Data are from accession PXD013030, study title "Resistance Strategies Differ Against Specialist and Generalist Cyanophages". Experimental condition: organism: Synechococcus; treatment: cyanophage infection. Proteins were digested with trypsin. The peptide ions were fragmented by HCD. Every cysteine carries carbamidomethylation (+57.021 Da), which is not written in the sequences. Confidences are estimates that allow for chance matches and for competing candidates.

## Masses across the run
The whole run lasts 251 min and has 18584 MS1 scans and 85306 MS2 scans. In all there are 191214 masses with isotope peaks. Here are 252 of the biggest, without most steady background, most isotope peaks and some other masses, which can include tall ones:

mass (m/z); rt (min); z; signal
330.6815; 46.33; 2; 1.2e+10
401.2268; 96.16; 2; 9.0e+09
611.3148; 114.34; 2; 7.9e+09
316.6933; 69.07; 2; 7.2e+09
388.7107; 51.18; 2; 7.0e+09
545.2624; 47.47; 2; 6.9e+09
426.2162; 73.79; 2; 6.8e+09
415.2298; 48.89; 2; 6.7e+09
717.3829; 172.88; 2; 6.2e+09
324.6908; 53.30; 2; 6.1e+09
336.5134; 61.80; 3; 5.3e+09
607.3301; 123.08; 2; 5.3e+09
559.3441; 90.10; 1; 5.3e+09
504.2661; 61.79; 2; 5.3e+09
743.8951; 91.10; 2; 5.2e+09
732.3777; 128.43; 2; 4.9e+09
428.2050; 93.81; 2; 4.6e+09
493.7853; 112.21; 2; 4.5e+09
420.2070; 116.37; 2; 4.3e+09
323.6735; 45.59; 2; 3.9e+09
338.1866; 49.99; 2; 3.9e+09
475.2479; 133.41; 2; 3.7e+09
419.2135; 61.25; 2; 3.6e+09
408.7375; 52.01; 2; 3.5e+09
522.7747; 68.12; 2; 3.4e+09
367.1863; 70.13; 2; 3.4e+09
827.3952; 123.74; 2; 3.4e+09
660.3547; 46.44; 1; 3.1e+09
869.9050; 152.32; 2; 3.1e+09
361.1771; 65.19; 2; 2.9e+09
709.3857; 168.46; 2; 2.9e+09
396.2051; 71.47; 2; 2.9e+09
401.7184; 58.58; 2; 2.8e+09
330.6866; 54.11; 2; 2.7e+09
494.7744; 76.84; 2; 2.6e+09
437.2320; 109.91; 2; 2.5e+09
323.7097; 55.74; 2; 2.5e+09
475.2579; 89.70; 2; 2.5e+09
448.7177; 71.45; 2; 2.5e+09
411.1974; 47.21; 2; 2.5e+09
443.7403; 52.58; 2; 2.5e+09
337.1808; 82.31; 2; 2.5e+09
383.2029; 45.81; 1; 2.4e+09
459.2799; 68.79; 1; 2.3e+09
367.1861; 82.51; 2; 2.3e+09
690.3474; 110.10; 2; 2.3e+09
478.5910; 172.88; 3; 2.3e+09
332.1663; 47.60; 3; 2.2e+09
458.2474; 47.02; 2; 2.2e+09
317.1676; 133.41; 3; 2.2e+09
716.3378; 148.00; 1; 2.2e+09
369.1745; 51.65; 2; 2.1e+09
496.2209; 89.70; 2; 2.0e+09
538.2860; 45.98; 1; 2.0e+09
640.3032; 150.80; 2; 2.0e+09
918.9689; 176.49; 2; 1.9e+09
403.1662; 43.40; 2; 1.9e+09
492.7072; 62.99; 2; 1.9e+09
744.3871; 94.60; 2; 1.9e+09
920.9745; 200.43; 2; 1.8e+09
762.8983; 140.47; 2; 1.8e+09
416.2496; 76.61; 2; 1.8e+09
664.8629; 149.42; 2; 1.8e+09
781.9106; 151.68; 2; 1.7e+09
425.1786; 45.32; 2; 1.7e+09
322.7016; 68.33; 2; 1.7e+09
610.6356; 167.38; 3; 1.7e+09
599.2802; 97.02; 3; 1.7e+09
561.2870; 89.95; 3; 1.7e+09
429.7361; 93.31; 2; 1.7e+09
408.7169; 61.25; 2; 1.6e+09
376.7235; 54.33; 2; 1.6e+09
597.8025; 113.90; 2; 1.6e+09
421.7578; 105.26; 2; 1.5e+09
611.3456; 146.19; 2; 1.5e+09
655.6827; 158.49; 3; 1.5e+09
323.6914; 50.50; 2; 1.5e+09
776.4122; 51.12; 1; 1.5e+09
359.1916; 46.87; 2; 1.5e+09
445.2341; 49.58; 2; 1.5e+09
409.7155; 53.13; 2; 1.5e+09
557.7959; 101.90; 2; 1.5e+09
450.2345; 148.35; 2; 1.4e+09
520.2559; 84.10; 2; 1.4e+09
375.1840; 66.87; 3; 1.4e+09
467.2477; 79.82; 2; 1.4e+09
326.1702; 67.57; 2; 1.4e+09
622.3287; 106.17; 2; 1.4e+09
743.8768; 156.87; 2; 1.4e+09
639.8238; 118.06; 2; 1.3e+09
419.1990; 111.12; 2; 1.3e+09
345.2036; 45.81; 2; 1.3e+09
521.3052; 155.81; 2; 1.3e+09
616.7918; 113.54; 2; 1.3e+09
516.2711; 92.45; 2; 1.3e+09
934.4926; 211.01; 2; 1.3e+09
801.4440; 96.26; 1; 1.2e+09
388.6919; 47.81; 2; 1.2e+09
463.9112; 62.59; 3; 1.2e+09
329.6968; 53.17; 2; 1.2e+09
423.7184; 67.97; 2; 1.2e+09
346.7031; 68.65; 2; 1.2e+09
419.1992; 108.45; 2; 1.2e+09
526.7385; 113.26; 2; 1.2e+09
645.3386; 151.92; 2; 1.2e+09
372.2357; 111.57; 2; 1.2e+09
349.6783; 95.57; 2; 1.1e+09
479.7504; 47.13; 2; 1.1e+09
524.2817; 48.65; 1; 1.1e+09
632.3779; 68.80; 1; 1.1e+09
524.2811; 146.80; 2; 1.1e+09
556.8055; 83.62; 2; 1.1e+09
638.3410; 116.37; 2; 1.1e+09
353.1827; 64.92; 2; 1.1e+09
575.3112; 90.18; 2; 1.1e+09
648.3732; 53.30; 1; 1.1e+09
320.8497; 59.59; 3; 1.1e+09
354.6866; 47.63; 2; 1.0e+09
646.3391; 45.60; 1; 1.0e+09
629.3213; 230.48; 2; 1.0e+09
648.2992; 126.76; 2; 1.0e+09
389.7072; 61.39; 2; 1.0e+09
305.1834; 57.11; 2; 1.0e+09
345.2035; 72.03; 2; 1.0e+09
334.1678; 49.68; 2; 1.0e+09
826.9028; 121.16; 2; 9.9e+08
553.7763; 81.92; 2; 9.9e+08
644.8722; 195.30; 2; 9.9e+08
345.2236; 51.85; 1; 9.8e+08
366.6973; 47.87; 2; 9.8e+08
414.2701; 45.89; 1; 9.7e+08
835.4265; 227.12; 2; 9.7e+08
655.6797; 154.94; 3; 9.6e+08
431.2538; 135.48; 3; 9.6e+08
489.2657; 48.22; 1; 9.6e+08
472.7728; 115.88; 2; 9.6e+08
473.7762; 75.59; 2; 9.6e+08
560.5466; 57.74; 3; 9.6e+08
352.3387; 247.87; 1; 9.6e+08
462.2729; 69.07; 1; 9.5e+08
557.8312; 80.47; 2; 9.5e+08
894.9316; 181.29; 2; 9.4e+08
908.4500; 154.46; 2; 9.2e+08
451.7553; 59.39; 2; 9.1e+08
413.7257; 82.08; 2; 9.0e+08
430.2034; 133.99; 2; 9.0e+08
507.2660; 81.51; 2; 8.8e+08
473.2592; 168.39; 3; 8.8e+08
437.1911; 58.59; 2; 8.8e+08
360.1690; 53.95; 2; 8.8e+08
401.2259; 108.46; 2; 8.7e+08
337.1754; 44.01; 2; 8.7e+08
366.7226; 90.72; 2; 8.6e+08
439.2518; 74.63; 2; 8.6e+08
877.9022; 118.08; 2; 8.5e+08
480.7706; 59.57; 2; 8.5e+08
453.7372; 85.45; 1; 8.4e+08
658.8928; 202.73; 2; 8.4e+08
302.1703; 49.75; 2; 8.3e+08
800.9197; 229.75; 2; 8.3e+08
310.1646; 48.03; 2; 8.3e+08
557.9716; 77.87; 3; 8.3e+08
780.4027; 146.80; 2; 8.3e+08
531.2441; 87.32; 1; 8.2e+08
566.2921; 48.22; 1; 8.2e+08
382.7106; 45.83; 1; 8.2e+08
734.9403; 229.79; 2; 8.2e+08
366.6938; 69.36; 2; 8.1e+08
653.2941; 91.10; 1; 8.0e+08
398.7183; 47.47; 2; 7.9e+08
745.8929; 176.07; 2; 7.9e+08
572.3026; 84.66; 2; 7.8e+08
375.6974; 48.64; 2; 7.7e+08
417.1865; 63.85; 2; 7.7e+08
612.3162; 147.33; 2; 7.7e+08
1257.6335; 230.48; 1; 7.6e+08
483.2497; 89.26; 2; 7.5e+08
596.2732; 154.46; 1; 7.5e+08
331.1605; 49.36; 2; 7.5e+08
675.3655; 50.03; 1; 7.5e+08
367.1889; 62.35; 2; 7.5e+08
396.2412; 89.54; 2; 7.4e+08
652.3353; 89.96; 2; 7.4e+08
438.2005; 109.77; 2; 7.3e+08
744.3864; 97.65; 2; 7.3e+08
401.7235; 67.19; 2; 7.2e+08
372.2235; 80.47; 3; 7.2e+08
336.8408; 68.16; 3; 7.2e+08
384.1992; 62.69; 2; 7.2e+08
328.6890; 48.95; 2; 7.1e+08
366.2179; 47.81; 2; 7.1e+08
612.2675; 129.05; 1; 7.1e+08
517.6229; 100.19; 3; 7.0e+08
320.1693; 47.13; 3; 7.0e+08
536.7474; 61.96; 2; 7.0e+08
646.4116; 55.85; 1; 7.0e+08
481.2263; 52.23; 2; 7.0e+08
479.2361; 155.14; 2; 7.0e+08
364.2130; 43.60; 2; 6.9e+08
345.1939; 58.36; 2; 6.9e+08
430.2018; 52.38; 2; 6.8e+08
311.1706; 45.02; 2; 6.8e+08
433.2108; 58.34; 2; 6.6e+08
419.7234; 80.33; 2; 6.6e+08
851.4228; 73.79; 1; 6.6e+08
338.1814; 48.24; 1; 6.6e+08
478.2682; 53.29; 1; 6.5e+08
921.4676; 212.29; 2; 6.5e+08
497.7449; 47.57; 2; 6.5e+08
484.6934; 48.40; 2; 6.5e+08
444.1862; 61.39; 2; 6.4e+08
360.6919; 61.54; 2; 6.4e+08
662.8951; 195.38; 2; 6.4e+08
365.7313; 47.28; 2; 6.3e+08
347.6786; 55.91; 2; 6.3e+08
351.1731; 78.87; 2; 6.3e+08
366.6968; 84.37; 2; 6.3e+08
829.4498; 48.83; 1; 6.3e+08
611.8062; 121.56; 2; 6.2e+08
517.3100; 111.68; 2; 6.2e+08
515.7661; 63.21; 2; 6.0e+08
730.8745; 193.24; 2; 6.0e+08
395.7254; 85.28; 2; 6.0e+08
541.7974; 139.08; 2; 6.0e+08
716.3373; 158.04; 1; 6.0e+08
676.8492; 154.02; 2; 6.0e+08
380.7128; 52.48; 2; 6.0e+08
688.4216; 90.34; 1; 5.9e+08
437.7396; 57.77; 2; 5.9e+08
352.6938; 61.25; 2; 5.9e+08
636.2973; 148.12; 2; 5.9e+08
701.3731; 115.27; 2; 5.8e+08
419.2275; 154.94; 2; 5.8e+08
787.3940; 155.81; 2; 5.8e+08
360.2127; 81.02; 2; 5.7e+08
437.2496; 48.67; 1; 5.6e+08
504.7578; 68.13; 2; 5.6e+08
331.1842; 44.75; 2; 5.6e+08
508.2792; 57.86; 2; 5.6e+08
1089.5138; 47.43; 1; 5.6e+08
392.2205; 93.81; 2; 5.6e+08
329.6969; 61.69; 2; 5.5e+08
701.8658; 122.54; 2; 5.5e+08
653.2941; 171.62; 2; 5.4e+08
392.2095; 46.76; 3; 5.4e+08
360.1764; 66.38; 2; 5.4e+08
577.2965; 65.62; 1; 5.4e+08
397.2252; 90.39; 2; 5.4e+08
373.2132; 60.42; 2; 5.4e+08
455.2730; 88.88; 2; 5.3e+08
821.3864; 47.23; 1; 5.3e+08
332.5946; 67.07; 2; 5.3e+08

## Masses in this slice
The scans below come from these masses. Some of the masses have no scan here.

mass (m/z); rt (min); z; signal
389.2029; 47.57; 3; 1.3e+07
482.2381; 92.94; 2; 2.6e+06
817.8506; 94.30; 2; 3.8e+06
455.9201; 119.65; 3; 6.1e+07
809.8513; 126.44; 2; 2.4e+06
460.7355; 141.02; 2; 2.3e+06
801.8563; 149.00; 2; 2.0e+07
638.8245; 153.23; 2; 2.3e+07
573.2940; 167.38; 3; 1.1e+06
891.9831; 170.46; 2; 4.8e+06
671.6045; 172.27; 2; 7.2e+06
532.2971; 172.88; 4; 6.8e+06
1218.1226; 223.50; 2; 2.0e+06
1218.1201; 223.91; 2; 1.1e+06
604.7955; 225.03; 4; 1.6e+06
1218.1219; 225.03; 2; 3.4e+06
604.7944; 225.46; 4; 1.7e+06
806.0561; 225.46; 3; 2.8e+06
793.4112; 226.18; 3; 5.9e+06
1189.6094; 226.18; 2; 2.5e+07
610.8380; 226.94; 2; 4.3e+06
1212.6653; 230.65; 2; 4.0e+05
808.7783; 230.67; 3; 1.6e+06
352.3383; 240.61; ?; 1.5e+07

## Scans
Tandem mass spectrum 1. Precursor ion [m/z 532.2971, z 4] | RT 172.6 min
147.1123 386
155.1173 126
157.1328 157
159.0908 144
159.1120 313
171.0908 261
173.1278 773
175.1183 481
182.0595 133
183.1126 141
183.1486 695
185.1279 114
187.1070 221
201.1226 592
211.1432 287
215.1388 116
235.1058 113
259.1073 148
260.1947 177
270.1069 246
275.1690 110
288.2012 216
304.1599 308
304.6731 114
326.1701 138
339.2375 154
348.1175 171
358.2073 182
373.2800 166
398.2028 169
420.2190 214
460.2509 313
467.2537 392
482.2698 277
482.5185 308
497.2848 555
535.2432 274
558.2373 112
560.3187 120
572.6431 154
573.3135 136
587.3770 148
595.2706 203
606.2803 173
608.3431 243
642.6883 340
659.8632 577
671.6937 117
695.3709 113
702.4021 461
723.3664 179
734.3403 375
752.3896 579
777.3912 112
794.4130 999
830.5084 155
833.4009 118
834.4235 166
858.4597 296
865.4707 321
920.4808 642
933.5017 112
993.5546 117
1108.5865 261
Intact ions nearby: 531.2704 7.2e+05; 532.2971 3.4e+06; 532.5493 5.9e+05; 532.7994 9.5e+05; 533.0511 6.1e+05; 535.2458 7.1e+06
Peaks accounted for:
147.1123 y1
260.1947 y2
373.2800 y3
587.3770 y5
702.4021 y6
993.5546 y8
497.2848 y8(2+)
1108.5865 y9
659.8632 y11(2+)
794.4130 y14(2+)
858.4597 y15(2+)
572.6431 y15(3+)
642.6883 y17(3+)
482.2698 y17(4+)
671.6937 y18(3+)
201.1226 b2
183.1126 b2-18
173.1278 a2
270.1069 internal PGD
326.1701 internal DPI
339.2375 internal PIK
398.2028 internal KPGD
595.2706 internal PGDPID
482.5185 y17(4+) iso1
Matches: {"LSPIKPGDPIDYKDVDLLK": "99%"}

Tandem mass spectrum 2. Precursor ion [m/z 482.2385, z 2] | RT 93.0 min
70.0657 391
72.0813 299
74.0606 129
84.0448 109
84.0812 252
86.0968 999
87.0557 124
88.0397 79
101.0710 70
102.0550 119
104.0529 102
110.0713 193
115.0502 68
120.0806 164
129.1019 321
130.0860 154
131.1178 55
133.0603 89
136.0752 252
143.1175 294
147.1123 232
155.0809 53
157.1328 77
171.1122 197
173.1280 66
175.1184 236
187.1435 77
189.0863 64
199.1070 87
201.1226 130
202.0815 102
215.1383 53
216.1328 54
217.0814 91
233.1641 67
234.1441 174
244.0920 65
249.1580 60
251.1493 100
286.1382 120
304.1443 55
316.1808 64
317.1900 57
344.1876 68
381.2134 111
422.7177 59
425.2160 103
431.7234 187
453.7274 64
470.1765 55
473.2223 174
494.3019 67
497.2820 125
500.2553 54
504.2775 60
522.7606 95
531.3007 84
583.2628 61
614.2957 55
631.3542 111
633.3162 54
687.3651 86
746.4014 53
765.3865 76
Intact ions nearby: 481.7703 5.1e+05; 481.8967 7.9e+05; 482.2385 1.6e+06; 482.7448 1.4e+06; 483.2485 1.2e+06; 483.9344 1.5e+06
Peaks accounted for:
147.1123 y1
234.1441 y2
381.2134 y3
631.3542 y5
316.1808 y5(2+)
425.2160 y7(2+)
453.7274 y8(2+)
115.0502 b2
202.0815 b3
470.1765 b5
583.2628 b6
129.1019 y1-18
130.0860 y1-17
216.1328 y2-18
87.0557 a2
84.0812 imm(K-17)
86.0968 imm(L/I)
104.0529 imm(M)
110.0713 imm(H)
120.0806 imm(F)
Matches: {"GGSMHLFSK": "99%"}

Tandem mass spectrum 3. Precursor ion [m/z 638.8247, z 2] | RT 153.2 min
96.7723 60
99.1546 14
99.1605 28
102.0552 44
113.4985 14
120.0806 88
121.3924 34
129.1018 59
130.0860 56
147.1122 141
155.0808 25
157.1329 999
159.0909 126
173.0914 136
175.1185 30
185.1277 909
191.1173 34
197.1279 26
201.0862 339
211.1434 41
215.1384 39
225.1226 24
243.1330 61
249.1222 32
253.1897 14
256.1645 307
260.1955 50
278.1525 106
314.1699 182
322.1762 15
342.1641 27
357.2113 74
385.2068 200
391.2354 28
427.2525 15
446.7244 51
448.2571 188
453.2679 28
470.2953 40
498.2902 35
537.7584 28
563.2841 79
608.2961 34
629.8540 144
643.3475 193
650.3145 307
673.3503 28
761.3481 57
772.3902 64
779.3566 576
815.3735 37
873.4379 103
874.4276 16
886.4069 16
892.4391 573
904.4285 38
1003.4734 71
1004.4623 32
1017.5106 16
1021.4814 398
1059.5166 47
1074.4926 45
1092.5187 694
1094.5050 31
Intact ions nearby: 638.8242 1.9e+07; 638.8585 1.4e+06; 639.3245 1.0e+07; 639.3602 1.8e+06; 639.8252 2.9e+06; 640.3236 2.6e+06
Peaks accounted for:
147.1122 y1
278.1525 y2
391.2354 y3
448.2571 y4
563.2841 y5
650.3145 y6
779.3566 y7
892.4391 y8
446.7244 y8(2+)
1021.4814 y9
1092.5187 y10
185.1277 b2
256.1645 b3
385.2068 b4
498.2902 b5
886.4069 b9
129.1018 y1-18
130.0860 y1-17
761.3481 y7-18
874.4276 y8-18
1003.4734 y9-18
1004.4623 y9-17
537.7584 y10-18(2+)
157.1329 a2
357.2113 a4
470.2953 a5
173.0914 internal AE-28
201.0862 internal AE
215.1384 internal EL-28
225.1226 internal EL-18
243.1330 internal EL
314.1699 internal LAE
427.2525 internal LAEL
102.0552 imm(E)
Matches: {"ALAELESDGLMK": "99%"}

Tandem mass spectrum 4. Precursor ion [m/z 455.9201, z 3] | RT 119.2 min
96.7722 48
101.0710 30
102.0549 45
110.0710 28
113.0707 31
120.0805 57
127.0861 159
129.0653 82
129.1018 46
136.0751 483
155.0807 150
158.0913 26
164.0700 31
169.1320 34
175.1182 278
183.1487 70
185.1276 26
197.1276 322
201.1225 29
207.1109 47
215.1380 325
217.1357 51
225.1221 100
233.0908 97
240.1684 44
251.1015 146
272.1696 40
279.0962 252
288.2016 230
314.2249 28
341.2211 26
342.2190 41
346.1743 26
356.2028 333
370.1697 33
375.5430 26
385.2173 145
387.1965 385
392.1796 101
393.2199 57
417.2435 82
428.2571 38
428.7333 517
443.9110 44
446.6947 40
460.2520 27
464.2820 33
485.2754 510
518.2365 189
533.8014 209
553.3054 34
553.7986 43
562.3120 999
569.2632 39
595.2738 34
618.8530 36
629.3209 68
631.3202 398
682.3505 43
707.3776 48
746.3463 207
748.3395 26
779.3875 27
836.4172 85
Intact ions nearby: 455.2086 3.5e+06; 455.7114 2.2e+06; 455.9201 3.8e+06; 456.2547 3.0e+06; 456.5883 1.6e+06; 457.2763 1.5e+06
Peaks accounted for:
175.1182 y1
288.2016 y2
417.2435 y3
629.3209 y5
428.7333 y7(2+)
485.2754 y8(2+)
533.8014 y9(2+)
356.2028 y9(3+)
562.3120 y10(2+)
618.8530 y11(2+)
158.0913 y1-17
553.3054 y10-18(2+)
553.7986 y10-17(2+)
225.1221 b2-18
102.0549 a1
215.1380 a2
127.0861 internal GP-28
155.0807 internal GP
185.1276 internal IA
Matches: {"EIGPIARPDEIR": "99%"}

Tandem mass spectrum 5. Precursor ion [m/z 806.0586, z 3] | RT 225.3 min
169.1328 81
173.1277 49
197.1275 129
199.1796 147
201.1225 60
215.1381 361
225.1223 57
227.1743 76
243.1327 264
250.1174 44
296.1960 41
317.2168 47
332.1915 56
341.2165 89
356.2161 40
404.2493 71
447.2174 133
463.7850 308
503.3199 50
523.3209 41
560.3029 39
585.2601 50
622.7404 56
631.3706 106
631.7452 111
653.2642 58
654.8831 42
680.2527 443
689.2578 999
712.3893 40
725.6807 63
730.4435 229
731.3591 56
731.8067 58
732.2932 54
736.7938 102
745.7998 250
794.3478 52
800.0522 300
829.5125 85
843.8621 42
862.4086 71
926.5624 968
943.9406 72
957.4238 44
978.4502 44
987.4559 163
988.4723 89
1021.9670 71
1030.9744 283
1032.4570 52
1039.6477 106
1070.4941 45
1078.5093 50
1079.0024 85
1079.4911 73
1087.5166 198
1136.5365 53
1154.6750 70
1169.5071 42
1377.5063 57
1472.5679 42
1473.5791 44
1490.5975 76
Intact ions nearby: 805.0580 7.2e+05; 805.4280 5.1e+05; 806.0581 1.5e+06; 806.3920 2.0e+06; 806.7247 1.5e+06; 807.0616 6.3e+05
Peaks accounted for:
317.2168 y3
404.2493 y4
503.3199 y5
631.3706 y6
730.4435 y7
829.5125 y8
926.5624 y9
463.7850 y9(2+)
1039.6477 y10
1154.6750 y11
712.3893 y14(2+)
862.4086 y16(2+)
943.9406 y17(2+)
987.4559 y18(2+)
1030.9744 y19(2+)
1087.5166 y20(2+)
243.1327 b2
356.2161 b3
1377.5063 b12
1490.5975 b13
978.4502 y18-18(2+)
1021.9670 y19-18(2+)
1078.5093 y20-18(2+)
1079.0024 y20-17(2+)
225.1223 b2-18
1472.5679 b13-18
215.1381 a2
800.0522 p-18(3+)
169.1328 internal PV-28
173.1277 internal LS-28
197.1275 internal PV
199.1796 internal LL-28
201.1225 internal LS
227.1743 internal LL
296.1960 internal PVV
523.3209 internal PVVQV
1473.5791 b13-18 iso1
Matches: {"ELLSSYDFPGDDIPVVQVSGLK with a potassium ion in place of a proton (+37.956 Da) (unlocalised)": "90%"}

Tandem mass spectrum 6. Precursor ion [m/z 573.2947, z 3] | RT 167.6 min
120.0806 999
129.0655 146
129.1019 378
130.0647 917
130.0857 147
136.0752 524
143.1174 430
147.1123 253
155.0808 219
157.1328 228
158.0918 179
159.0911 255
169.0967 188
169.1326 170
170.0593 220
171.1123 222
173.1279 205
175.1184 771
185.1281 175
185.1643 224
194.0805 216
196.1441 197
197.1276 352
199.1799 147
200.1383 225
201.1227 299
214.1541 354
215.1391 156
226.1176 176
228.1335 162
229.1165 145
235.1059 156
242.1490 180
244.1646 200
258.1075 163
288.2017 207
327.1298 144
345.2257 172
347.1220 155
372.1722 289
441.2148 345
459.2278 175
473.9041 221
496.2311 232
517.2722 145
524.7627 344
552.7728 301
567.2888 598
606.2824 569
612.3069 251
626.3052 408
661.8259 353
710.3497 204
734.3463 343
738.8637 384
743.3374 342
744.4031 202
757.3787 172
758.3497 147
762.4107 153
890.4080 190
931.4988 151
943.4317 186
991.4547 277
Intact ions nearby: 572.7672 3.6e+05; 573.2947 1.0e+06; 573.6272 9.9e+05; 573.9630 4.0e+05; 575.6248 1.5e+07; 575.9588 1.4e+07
Peaks accounted for:
175.1184 y1
606.2824 y6
743.3374 y7
372.1722 y7(2+)
890.4080 y8
991.4547 y9
496.2311 y9(2+)
552.7728 y10(2+)
626.3052 y11(2+)
661.8259 y12(2+)
710.3497 y13(2+)
473.9041 y13(3+)
738.8637 y14(2+)
242.1490 b2
158.0918 y1-17
612.3069 b12-17(2+)
214.1541 a2
567.2888 p-18(3+)
226.1176 internal GPA
258.1075 internal GAE
120.0806 imm(F)
Matches: {"QLGPAFLTFHGAESSR": "99%"}

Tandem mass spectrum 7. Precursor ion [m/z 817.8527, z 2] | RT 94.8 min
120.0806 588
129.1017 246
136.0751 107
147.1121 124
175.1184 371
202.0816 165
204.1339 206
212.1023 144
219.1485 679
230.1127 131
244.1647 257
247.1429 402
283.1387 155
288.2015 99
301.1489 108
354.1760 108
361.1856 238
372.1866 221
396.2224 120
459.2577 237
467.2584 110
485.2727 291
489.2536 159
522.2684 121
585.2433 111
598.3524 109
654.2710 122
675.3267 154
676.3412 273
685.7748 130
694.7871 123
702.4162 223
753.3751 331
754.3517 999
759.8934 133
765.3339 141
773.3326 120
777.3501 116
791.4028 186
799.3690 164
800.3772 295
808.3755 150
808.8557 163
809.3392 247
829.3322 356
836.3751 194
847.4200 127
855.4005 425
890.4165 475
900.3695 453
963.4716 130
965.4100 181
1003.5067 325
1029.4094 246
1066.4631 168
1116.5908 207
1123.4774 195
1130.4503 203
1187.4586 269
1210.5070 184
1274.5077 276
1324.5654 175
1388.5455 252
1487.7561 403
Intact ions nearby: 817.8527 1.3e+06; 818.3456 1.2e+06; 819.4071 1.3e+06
Peaks accounted for:
175.1184 y1
288.2015 y2
522.2684 y4
829.3322 y6
900.3695 y7
1029.4094 y8
1130.4503 y9
1274.5077 y11
1388.5455 y12
694.7871 y12(2+)
247.1429 b2
361.1856 b3
765.3339 y6-64
836.3751 y7-64
965.4100 y8-64
1066.4631 y9-64
1123.4774 y10-64
585.2433 y10-18(2+)
1210.5070 y11-64
685.7748 y12-18(2+)
219.1485 a2
809.3392 p-17(2+)
283.1387 internal VNS-18
301.1489 internal VNS
120.0806 imm(F)
Matches: {"FVNSGTEACM[Oxidation]SM[Oxidation]LR": "99%"}

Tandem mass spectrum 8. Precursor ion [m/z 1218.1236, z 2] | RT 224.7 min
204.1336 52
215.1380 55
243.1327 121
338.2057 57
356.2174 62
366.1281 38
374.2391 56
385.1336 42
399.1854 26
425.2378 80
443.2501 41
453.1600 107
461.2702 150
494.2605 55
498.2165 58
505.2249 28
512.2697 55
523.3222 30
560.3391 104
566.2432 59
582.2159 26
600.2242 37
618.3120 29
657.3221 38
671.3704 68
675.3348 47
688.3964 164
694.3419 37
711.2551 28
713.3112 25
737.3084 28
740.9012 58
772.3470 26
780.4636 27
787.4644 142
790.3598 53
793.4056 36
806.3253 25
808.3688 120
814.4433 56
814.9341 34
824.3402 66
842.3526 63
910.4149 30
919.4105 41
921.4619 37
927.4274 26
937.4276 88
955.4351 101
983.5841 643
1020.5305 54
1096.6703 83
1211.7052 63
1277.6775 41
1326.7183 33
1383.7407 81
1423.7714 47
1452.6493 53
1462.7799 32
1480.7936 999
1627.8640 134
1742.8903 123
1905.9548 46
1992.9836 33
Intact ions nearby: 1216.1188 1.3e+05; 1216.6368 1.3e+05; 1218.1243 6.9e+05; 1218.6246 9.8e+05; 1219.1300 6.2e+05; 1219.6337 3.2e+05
Peaks accounted for: no ion series assigned
Matches: unknown

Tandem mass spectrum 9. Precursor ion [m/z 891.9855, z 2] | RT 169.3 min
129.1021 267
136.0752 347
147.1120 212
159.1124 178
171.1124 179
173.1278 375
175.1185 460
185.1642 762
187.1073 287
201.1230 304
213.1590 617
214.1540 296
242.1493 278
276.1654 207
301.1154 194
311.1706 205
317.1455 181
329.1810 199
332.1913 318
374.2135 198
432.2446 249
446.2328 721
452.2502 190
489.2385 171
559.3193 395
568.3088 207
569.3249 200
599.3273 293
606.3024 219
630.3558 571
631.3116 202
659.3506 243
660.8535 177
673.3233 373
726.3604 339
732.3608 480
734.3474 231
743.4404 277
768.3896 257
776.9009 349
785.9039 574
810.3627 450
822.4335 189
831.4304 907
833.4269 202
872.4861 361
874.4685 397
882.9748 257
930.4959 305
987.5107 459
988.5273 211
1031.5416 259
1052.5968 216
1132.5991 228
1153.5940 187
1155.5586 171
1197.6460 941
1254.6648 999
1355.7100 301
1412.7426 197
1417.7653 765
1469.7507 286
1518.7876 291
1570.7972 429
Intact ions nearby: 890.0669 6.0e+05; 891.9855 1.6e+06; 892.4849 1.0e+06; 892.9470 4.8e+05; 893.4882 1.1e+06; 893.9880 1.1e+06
Peaks accounted for:
147.1120 y1
332.1913 y3
446.2328 y4
559.3193 y5
630.3558 y6
743.4404 y7
872.4861 y8
987.5107 y9
1197.6460 y11
599.3273 y11(2+)
1254.6648 y12
1355.7100 y13
1412.7426 y14
1469.7507 y15
1570.7972 y16
785.9039 y16(2+)
213.1590 b2
1153.5940 b12
129.1021 y1-18
776.9009 y16-18(2+)
568.3088 b7-18
185.1642 a2
882.9748 p-18(2+)
173.1278 internal VT-28
201.1230 internal VT
317.1455 internal TGGT
Matches: {"LVTGGTGPLDELAINGQK": "99%"}

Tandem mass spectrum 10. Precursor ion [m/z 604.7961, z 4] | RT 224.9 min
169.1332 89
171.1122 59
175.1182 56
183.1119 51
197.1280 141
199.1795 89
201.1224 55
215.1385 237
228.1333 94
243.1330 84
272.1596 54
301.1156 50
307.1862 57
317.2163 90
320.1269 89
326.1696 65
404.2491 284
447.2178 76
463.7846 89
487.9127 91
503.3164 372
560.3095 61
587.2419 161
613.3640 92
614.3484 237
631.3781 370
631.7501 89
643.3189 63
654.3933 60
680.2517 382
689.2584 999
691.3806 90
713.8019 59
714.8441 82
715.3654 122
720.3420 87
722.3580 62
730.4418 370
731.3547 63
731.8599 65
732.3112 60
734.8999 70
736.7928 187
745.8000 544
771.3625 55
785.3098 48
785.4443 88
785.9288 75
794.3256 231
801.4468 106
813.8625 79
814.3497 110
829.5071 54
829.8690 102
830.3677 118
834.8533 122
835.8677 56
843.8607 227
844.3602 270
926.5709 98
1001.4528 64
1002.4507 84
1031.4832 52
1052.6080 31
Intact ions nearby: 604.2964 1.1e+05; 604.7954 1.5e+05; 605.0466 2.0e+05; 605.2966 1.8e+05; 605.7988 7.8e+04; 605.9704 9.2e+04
Peaks accounted for:
317.2163 y3
404.2491 y4
503.3164 y5
631.3781 y6
730.4418 y7
829.5071 y8
926.5709 y9
463.7846 y9(2+)
731.3547 y14(2+)
243.1330 b2
613.3640 y6-18
614.3484 y6-17
307.1862 y6-18(2+)
722.3580 y14-18(2+)
215.1385 a2
326.1696 internal DIP
731.8599 y14(2+) iso1
Matches: {"ELLSSYDFPGDDIPVVQVSGLK with a calcium ion in place of two protons (+37.947 Da); the site is not settled": "40%", "something else": "60%"}

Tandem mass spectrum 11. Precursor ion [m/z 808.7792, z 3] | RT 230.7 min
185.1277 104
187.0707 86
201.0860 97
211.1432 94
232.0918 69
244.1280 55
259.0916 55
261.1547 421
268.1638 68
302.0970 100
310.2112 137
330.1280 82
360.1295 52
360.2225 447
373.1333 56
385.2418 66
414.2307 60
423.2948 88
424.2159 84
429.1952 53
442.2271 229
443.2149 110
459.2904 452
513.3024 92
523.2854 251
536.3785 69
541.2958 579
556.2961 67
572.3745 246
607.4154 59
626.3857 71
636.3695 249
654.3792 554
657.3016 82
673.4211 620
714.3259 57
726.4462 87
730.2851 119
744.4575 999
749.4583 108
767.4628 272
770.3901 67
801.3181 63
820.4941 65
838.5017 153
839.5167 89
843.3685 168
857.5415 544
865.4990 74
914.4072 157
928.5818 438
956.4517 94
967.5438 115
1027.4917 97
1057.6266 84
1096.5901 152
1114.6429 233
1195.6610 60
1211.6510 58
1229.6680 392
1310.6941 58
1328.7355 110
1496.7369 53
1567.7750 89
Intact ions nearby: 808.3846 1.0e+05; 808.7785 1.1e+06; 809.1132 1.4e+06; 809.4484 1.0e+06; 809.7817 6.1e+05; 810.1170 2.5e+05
Peaks accounted for:
261.1547 y2
360.2225 y3
459.2904 y4
572.3745 y5
673.4211 y6
744.4575 y7
857.5415 y8
928.5818 y9
1057.6266 y10
1114.6429 y11
1229.6680 y12
1328.7355 y13
232.0918 b3
442.2271 b5
541.2958 b6
654.3792 b7
767.4628 b8
838.5017 b9
967.5438 b10
1096.5901 b11
1195.6610 b12
1496.7369 b15
1567.7750 b16
244.1280 y2-17
726.4462 y7-18
1211.6510 y12-18
424.2159 b5-18
523.2854 b6-18
636.3695 b7-18
749.4583 b8-18
820.4941 b9-18
414.2307 a5
513.3024 a6
626.3857 a7
185.1277 internal LA
187.0707 internal GE
201.0860 internal AE
211.1432 internal PL
259.0916 internal EE
302.0970 internal DGE
310.2112 internal PLV
330.1280 internal AEE
373.1333 internal DGEA
385.2418 internal ATLV
423.2948 internal PLVI
429.1952 internal AEEV
443.2149 internal LAEE
536.3785 internal PLVIL
607.4154 internal PLVILA
Matches: {"SGSPLVILAEEVDGEALATLVVNK": "99%"}

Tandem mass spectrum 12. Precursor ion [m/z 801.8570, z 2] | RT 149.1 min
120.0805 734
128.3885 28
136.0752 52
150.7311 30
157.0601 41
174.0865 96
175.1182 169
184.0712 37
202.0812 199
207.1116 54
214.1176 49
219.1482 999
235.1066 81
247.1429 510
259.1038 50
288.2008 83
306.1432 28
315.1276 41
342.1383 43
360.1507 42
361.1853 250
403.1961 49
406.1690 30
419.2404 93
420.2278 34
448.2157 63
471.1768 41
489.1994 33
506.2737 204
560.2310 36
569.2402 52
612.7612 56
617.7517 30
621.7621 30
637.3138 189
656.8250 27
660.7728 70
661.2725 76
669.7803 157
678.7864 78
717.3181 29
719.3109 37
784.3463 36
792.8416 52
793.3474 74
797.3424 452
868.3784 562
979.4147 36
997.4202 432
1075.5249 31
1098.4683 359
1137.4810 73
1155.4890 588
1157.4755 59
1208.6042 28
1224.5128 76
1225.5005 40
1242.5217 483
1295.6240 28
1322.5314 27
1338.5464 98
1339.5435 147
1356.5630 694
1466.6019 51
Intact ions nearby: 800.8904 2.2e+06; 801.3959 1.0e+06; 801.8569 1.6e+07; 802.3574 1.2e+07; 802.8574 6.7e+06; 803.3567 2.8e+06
Relative to scan 7, the neutral mass is about 31.99 Da lighter. Recurring here: that scan's b2, b3, y1 and y2. Moved by the same mass: scan 7's y6 to 797.3424, y7 to 868.3784, y8 to 997.4202, y9 to 1098.4683, y11 to 1242.5217.
Peaks accounted for:
175.1182 y1
288.2008 y2
419.2404 y3
506.2737 y4
637.3138 y5
797.3424 y6
868.3784 y7
997.4202 y8
1098.4683 y9
1155.4890 y10
1242.5217 y11
621.7621 y11(2+)
1356.5630 y12
678.7864 y12(2+)
247.1429 b2
361.1853 b3
448.2157 b4
979.4147 y8-18
1137.4810 y10-18
569.2402 y10-18(2+)
1224.5128 y11-18
1225.5005 y11-17
612.7612 y11-18(2+)
1338.5464 y12-18
1339.5435 y12-17
669.7803 y12-18(2+)
719.3109 y13-18(2+)
717.3181 b7-18
219.1482 a2
792.8416 p-18(2+)
793.3474 p-17(2+)
174.0865 internal NS-28
184.0712 internal NS-18
202.0812 internal NS
214.1176 internal VN
259.1038 internal NSG
360.1507 internal NSGT
120.0805 imm(F)
Matches: {"FVNSGTEACMSMLR": "99%"}

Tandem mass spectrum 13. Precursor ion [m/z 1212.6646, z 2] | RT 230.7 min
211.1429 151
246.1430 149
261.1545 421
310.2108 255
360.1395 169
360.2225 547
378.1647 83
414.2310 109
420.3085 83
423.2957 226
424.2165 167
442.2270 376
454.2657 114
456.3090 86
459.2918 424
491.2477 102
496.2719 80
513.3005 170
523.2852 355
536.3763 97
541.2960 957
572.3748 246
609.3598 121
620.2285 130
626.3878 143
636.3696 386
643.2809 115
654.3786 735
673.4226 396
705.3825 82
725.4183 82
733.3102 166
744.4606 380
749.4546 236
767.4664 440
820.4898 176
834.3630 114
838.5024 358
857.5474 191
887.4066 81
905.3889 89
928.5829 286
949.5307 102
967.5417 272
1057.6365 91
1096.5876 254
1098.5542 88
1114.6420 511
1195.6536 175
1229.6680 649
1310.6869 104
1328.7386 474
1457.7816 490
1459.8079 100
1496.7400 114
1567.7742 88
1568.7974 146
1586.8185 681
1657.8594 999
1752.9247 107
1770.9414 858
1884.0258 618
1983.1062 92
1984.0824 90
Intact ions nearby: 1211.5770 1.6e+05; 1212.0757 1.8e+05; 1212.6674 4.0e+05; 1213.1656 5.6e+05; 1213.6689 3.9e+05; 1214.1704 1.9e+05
Same neutral mass as scan 11, at another charge and at about the same time. The peaks in common include scan 11's y5, y6, y7, y8, y9, y11, y12 and y13.
Peaks accounted for:
261.1545 y2
360.2225 y3
459.2918 y4
572.3748 y5
673.4226 y6
744.4606 y7
857.5474 y8
928.5829 y9
1114.6420 y11
1229.6680 y12
1328.7386 y13
1457.7816 y14
1586.8185 y15
1657.8594 y16
1770.9414 y17
1884.0258 y18
1983.1062 y19
442.2270 b5
541.2960 b6
654.3786 b7
767.4664 b8
838.5024 b9
967.5417 b10
1096.5876 b11
1195.6536 b12
1310.6869 b13
1496.7400 b15
1567.7742 b16
1568.7974 y15-18
1752.9247 y17-18
424.2165 b5-18
523.2852 b6-18
636.3696 b7-18
749.4546 b8-18
820.4898 b9-18
949.5307 b10-18
414.2310 a5
513.3005 a6
626.3878 a7
211.1429 internal PL
310.2108 internal PLV
423.2957 internal PLVI
536.3763 internal PLVIL
Matches: {"SGSPLVILAEEVDGEALATLVVNK": "99%"}

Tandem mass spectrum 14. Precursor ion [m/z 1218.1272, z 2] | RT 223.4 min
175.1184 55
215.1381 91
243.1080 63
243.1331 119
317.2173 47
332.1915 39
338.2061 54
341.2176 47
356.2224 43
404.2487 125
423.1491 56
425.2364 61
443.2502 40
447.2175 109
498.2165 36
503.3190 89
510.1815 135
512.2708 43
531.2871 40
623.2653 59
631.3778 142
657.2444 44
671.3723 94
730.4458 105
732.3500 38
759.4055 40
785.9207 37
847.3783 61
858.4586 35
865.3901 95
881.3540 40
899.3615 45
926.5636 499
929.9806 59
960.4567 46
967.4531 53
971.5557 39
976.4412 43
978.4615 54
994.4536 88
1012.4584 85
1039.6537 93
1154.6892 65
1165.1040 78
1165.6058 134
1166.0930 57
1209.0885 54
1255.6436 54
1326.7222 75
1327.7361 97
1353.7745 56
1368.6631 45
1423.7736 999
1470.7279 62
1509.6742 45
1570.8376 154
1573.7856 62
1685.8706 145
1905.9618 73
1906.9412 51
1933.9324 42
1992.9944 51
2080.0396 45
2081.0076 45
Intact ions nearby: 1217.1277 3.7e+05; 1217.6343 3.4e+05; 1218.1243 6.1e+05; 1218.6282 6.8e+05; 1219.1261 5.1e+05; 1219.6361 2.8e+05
Peaks accounted for: no ion series assigned
Matches: none found

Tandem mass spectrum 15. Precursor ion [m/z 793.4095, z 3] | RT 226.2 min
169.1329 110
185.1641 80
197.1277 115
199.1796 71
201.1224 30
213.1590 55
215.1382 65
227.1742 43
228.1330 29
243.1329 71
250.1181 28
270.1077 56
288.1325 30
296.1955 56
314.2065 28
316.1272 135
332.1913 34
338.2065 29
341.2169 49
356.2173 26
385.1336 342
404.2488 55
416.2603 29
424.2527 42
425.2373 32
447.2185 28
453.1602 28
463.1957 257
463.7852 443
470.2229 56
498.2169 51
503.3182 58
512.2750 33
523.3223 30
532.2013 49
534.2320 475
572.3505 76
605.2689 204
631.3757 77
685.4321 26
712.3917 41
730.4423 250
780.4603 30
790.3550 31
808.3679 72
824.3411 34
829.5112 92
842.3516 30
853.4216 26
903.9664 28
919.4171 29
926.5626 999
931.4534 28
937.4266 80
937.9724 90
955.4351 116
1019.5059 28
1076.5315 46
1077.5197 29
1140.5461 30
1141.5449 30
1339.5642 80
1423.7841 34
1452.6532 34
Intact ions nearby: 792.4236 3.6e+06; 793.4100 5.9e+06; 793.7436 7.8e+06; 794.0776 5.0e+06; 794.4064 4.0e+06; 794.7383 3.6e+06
Relative to scan 5, the neutral mass is about 37.95 Da lighter. Shared peaks include that scan's y4, y5, y6, y7, y8, y9, y9(2+) and y14(2+). Moved by the same mass: that scan's b12 to 1339.5642, b13 to 1452.6532.
Peaks accounted for:
404.2488 y4
503.3182 y5
631.3757 y6
730.4423 y7
829.5112 y8
926.5626 y9
463.7852 y9(2+)
1423.7841 y14
712.3917 y14(2+)
243.1329 b2
356.2173 b3
808.3679 b7
955.4351 b8
1339.5642 b12
1452.6532 b13
338.2065 b3-18
425.2373 b4-18
512.2750 b5-18
790.3550 b7-18
937.4266 b8-18
215.1382 a2
169.1329 internal PV-28
197.1277 internal PV
199.1796 internal LL-28
201.1224 internal LS
227.1742 internal LL
228.1330 internal VQ
270.1077 internal PGD
296.1955 internal PVV
314.2065 internal LLS
385.1336 internal PGDD
424.2527 internal PVVQ
453.1602 internal SSYD
498.2169 internal PGDDI
523.3223 internal PVVQV
Matches: {"ELLSSYDFPGDDIPVVQVSGLK": "99%"}

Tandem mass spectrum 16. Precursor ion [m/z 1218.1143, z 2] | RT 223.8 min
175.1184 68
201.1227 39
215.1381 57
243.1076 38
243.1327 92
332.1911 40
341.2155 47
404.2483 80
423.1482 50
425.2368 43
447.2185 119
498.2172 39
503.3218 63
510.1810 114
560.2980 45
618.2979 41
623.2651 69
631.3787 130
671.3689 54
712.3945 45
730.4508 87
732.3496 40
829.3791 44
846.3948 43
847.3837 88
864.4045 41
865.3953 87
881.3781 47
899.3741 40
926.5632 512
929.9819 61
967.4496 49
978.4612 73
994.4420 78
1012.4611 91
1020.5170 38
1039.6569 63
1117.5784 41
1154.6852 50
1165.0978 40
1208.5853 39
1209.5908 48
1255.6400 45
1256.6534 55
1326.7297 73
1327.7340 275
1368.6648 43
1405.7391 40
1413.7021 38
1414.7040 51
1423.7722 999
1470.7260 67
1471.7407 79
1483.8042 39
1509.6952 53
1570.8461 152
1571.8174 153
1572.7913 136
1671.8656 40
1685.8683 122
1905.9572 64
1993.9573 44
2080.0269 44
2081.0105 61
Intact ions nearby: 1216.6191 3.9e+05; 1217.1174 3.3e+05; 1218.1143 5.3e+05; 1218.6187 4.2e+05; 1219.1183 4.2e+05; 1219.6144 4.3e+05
Peaks accounted for: no ion series assigned
Matches: not identified

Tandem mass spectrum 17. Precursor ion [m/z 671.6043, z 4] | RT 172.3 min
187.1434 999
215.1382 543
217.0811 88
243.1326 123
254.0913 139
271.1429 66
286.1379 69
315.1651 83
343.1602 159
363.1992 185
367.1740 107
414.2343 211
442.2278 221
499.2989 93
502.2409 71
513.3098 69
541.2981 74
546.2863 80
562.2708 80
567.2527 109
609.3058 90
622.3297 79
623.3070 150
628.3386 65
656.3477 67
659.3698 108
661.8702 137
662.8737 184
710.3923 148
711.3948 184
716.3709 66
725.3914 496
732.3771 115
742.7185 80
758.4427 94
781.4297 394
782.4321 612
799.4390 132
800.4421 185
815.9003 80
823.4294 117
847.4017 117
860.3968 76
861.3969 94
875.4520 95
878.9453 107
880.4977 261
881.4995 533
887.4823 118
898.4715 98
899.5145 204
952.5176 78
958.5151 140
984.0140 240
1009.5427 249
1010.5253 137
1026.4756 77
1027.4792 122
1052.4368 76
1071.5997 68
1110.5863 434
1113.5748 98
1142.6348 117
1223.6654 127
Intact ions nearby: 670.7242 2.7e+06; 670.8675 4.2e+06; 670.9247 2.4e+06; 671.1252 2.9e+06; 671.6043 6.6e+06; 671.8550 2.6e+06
Peaks accounted for:
499.2989 y4
628.3386 y5
725.3914 y6
363.1992 y6(2+)
952.5176 y9
1009.5427 y10
1110.5863 y11
1223.6654 y12
878.9453 y17(2+)
984.0140 y19(2+)
656.3477 y19(3+)
1113.5748 y22(2+)
742.7185 y22(3+)
823.4294 y24(3+)
215.1382 b2
187.1434 a2
Matches: {"TLLETGTPIHGMAHITGGGLPENLPR isolated at M+1": "90%"}

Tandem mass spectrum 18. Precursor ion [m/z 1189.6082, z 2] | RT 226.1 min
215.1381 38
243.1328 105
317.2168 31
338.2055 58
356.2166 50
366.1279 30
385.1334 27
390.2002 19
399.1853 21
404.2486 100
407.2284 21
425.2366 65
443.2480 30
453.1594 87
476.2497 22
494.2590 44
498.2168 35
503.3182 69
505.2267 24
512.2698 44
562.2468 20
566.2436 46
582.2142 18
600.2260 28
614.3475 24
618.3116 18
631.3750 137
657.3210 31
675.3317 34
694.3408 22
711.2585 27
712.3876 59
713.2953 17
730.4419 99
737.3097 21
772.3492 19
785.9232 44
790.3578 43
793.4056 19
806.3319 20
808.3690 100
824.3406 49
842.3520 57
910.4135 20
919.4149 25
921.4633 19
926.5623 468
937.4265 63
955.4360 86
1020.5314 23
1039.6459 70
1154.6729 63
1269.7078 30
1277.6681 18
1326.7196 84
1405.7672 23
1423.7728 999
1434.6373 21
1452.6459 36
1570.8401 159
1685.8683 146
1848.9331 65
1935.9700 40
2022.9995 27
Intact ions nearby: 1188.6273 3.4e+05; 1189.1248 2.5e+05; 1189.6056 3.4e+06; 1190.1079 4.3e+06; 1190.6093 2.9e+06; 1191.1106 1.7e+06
Same neutral mass as scan 15, at another charge and at about the same time. The peaks in common include that scan's b13, y4, y5, y6, y7, y9, y14 and y14(2+).
Peaks accounted for:
317.2168 y3
404.2486 y4
503.3182 y5
631.3750 y6
730.4419 y7
926.5623 y9
1039.6459 y10
1154.6729 y11
1269.7078 y12
1326.7196 y13
1423.7728 y14
712.3876 y14(2+)
1570.8401 y15
785.9232 y15(2+)
1685.8683 y16
1848.9331 y17
1935.9700 y18
2022.9995 y19
243.1328 b2
356.2166 b3
443.2480 b4
808.3690 b7
955.4360 b8
1452.6459 b13
614.3475 y6-17
1405.7672 y14-18
338.2055 b3-18
425.2366 b4-18
512.2698 b5-18
675.3317 b6-18
790.3578 b7-18
937.4265 b8-18
1434.6373 b13-18
215.1381 a2
366.1279 internal SYD
385.1334 internal PGDD
453.1594 internal SSYD
498.2168 internal PGDDI
Matches: {"ELLSSYDFPGDDIPVVQVSGLK": "99%"}

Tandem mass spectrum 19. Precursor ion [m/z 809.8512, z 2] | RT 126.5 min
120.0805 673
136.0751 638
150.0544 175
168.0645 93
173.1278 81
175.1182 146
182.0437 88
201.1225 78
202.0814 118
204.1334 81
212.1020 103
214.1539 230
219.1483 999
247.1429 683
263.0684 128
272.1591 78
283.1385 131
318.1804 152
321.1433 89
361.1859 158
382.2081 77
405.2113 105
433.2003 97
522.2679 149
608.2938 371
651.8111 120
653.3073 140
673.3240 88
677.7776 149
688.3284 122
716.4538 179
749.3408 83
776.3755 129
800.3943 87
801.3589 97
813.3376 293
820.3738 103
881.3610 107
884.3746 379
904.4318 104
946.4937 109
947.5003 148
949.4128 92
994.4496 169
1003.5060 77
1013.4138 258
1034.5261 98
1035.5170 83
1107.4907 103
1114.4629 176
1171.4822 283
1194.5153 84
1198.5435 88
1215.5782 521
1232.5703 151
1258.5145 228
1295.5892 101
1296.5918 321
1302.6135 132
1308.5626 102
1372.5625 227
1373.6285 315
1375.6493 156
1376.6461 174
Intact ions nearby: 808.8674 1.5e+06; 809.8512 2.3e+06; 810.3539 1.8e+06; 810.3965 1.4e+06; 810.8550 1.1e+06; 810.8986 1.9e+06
Relative to scan 7, the neutral mass is about 16.00 Da lighter. Recurring here: that scan's b2, b3, y1 and y4. Shifted by that mass: that scan's y6 to 813.3376, y7 to 884.3746, y8 to 1013.4138, y9 to 1114.4629, y11 to 1258.5145.
Peaks accounted for:
175.1182 y1
522.2679 y4
653.3073 y5
813.3376 y6
884.3746 y7
1013.4138 y8
1114.4629 y9
1171.4822 y10
1258.5145 y11
1372.5625 y12
247.1429 b2
361.1859 b3
749.3408 y6-64
820.3738 y7-64
949.4128 y8-64
1107.4907 y10-64
1194.5153 y11-64
1308.5626 y12-64
677.7776 y12-18(2+)
219.1483 a2
202.0814 internal NS
120.0805 imm(F)
Matches: {"FVNSGTEACMSM[Oxidation]LR": "95%"}

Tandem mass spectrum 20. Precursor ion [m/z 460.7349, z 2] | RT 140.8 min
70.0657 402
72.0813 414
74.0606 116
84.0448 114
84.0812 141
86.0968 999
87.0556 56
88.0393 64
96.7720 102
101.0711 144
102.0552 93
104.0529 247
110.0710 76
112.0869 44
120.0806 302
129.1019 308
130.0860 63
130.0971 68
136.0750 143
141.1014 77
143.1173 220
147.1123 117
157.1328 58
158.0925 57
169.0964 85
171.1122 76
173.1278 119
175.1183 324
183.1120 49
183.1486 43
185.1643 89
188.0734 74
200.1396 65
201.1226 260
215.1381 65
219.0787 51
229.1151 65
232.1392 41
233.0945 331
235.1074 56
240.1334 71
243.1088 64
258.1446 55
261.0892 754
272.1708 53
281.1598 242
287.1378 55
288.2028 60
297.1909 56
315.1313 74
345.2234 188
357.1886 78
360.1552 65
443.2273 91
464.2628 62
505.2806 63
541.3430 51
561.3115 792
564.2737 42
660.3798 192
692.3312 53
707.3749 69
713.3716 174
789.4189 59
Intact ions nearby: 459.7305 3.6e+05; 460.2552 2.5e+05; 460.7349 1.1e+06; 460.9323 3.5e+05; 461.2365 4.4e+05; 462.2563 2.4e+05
Peaks accounted for: no ion series assigned
Matches: none found

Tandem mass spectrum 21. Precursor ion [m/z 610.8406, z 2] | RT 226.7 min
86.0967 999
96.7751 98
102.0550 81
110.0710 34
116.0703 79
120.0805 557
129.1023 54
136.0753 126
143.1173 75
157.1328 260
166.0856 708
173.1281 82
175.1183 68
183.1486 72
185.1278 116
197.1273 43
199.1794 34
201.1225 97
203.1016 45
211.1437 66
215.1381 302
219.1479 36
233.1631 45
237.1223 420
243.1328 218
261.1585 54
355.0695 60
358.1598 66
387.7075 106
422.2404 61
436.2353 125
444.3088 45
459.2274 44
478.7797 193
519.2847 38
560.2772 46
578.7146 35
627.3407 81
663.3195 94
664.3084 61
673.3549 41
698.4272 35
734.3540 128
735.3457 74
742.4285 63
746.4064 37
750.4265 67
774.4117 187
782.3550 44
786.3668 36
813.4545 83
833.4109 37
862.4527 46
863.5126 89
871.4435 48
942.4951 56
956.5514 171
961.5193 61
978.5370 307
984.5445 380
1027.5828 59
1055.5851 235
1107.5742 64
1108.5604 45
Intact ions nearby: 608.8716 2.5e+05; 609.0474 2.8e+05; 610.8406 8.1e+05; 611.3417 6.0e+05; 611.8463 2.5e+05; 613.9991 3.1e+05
Peaks accounted for:
166.0856 y1
237.1223 y2
750.4265 y6
863.5126 y7
978.5370 y8
1107.5742 y9
243.1328 b2
358.1598 b3
627.3407 b5
774.4117 b6
387.7075 b6(2+)
436.2353 b7(2+)
984.5445 b8
1055.5851 b9
519.2847 b9-18(2+)
215.1381 a2
956.5514 a8
1027.5828 a9
157.1328 internal IA-28
183.1486 internal PI-28
185.1278 internal IA
211.1437 internal PI
86.0967 imm(L/I)
102.0550 imm(E)
120.0805 imm(F)
Matches: {"LEDIRFPIAF": "90%"}

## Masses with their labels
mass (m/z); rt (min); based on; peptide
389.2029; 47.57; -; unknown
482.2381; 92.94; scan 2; GGSMHLFSK
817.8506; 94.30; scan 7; FVNSGTEACM[Oxidation]SM[Oxidation]LR
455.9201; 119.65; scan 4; EIGPIARPDEIR
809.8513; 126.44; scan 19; FVNSGTEACMSM[Oxidation]LR
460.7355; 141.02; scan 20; unknown
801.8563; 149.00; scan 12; FVNSGTEACMSMLR
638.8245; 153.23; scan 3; ALAELESDGLMK
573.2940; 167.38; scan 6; QLGPAFLTFHGAESSR
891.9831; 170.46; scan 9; LVTGGTGPLDELAINGQK
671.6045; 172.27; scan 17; TLLETGTPIHGMAHITGGGLPENLPR isolated at M+1
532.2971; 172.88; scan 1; LSPIKPGDPIDYKDVDLLK
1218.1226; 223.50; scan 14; unknown
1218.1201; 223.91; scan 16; unknown
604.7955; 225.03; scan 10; ELLSSYDFPGDDIPVVQVSGLK and a calcium ion in place of two protons (+37.947 Da), position not fixed by the fragments (only a guess)
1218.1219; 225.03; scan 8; unknown
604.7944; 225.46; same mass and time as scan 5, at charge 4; ELLSSYDFPGDDIPVVQVSGLK with a potassium ion in place of a proton (+37.956 Da); the site is not settled
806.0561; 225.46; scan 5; ELLSSYDFPGDDIPVVQVSGLK + a potassium ion in place of a proton (+37.956 Da) (site open)
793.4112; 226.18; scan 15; ELLSSYDFPGDDIPVVQVSGLK
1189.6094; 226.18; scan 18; ELLSSYDFPGDDIPVVQVSGLK
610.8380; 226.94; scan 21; LEDIRFPIAF
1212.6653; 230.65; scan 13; SGSPLVILAEEVDGEALATLVVNK
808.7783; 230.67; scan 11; SGSPLVILAEEVDGEALATLVVNK
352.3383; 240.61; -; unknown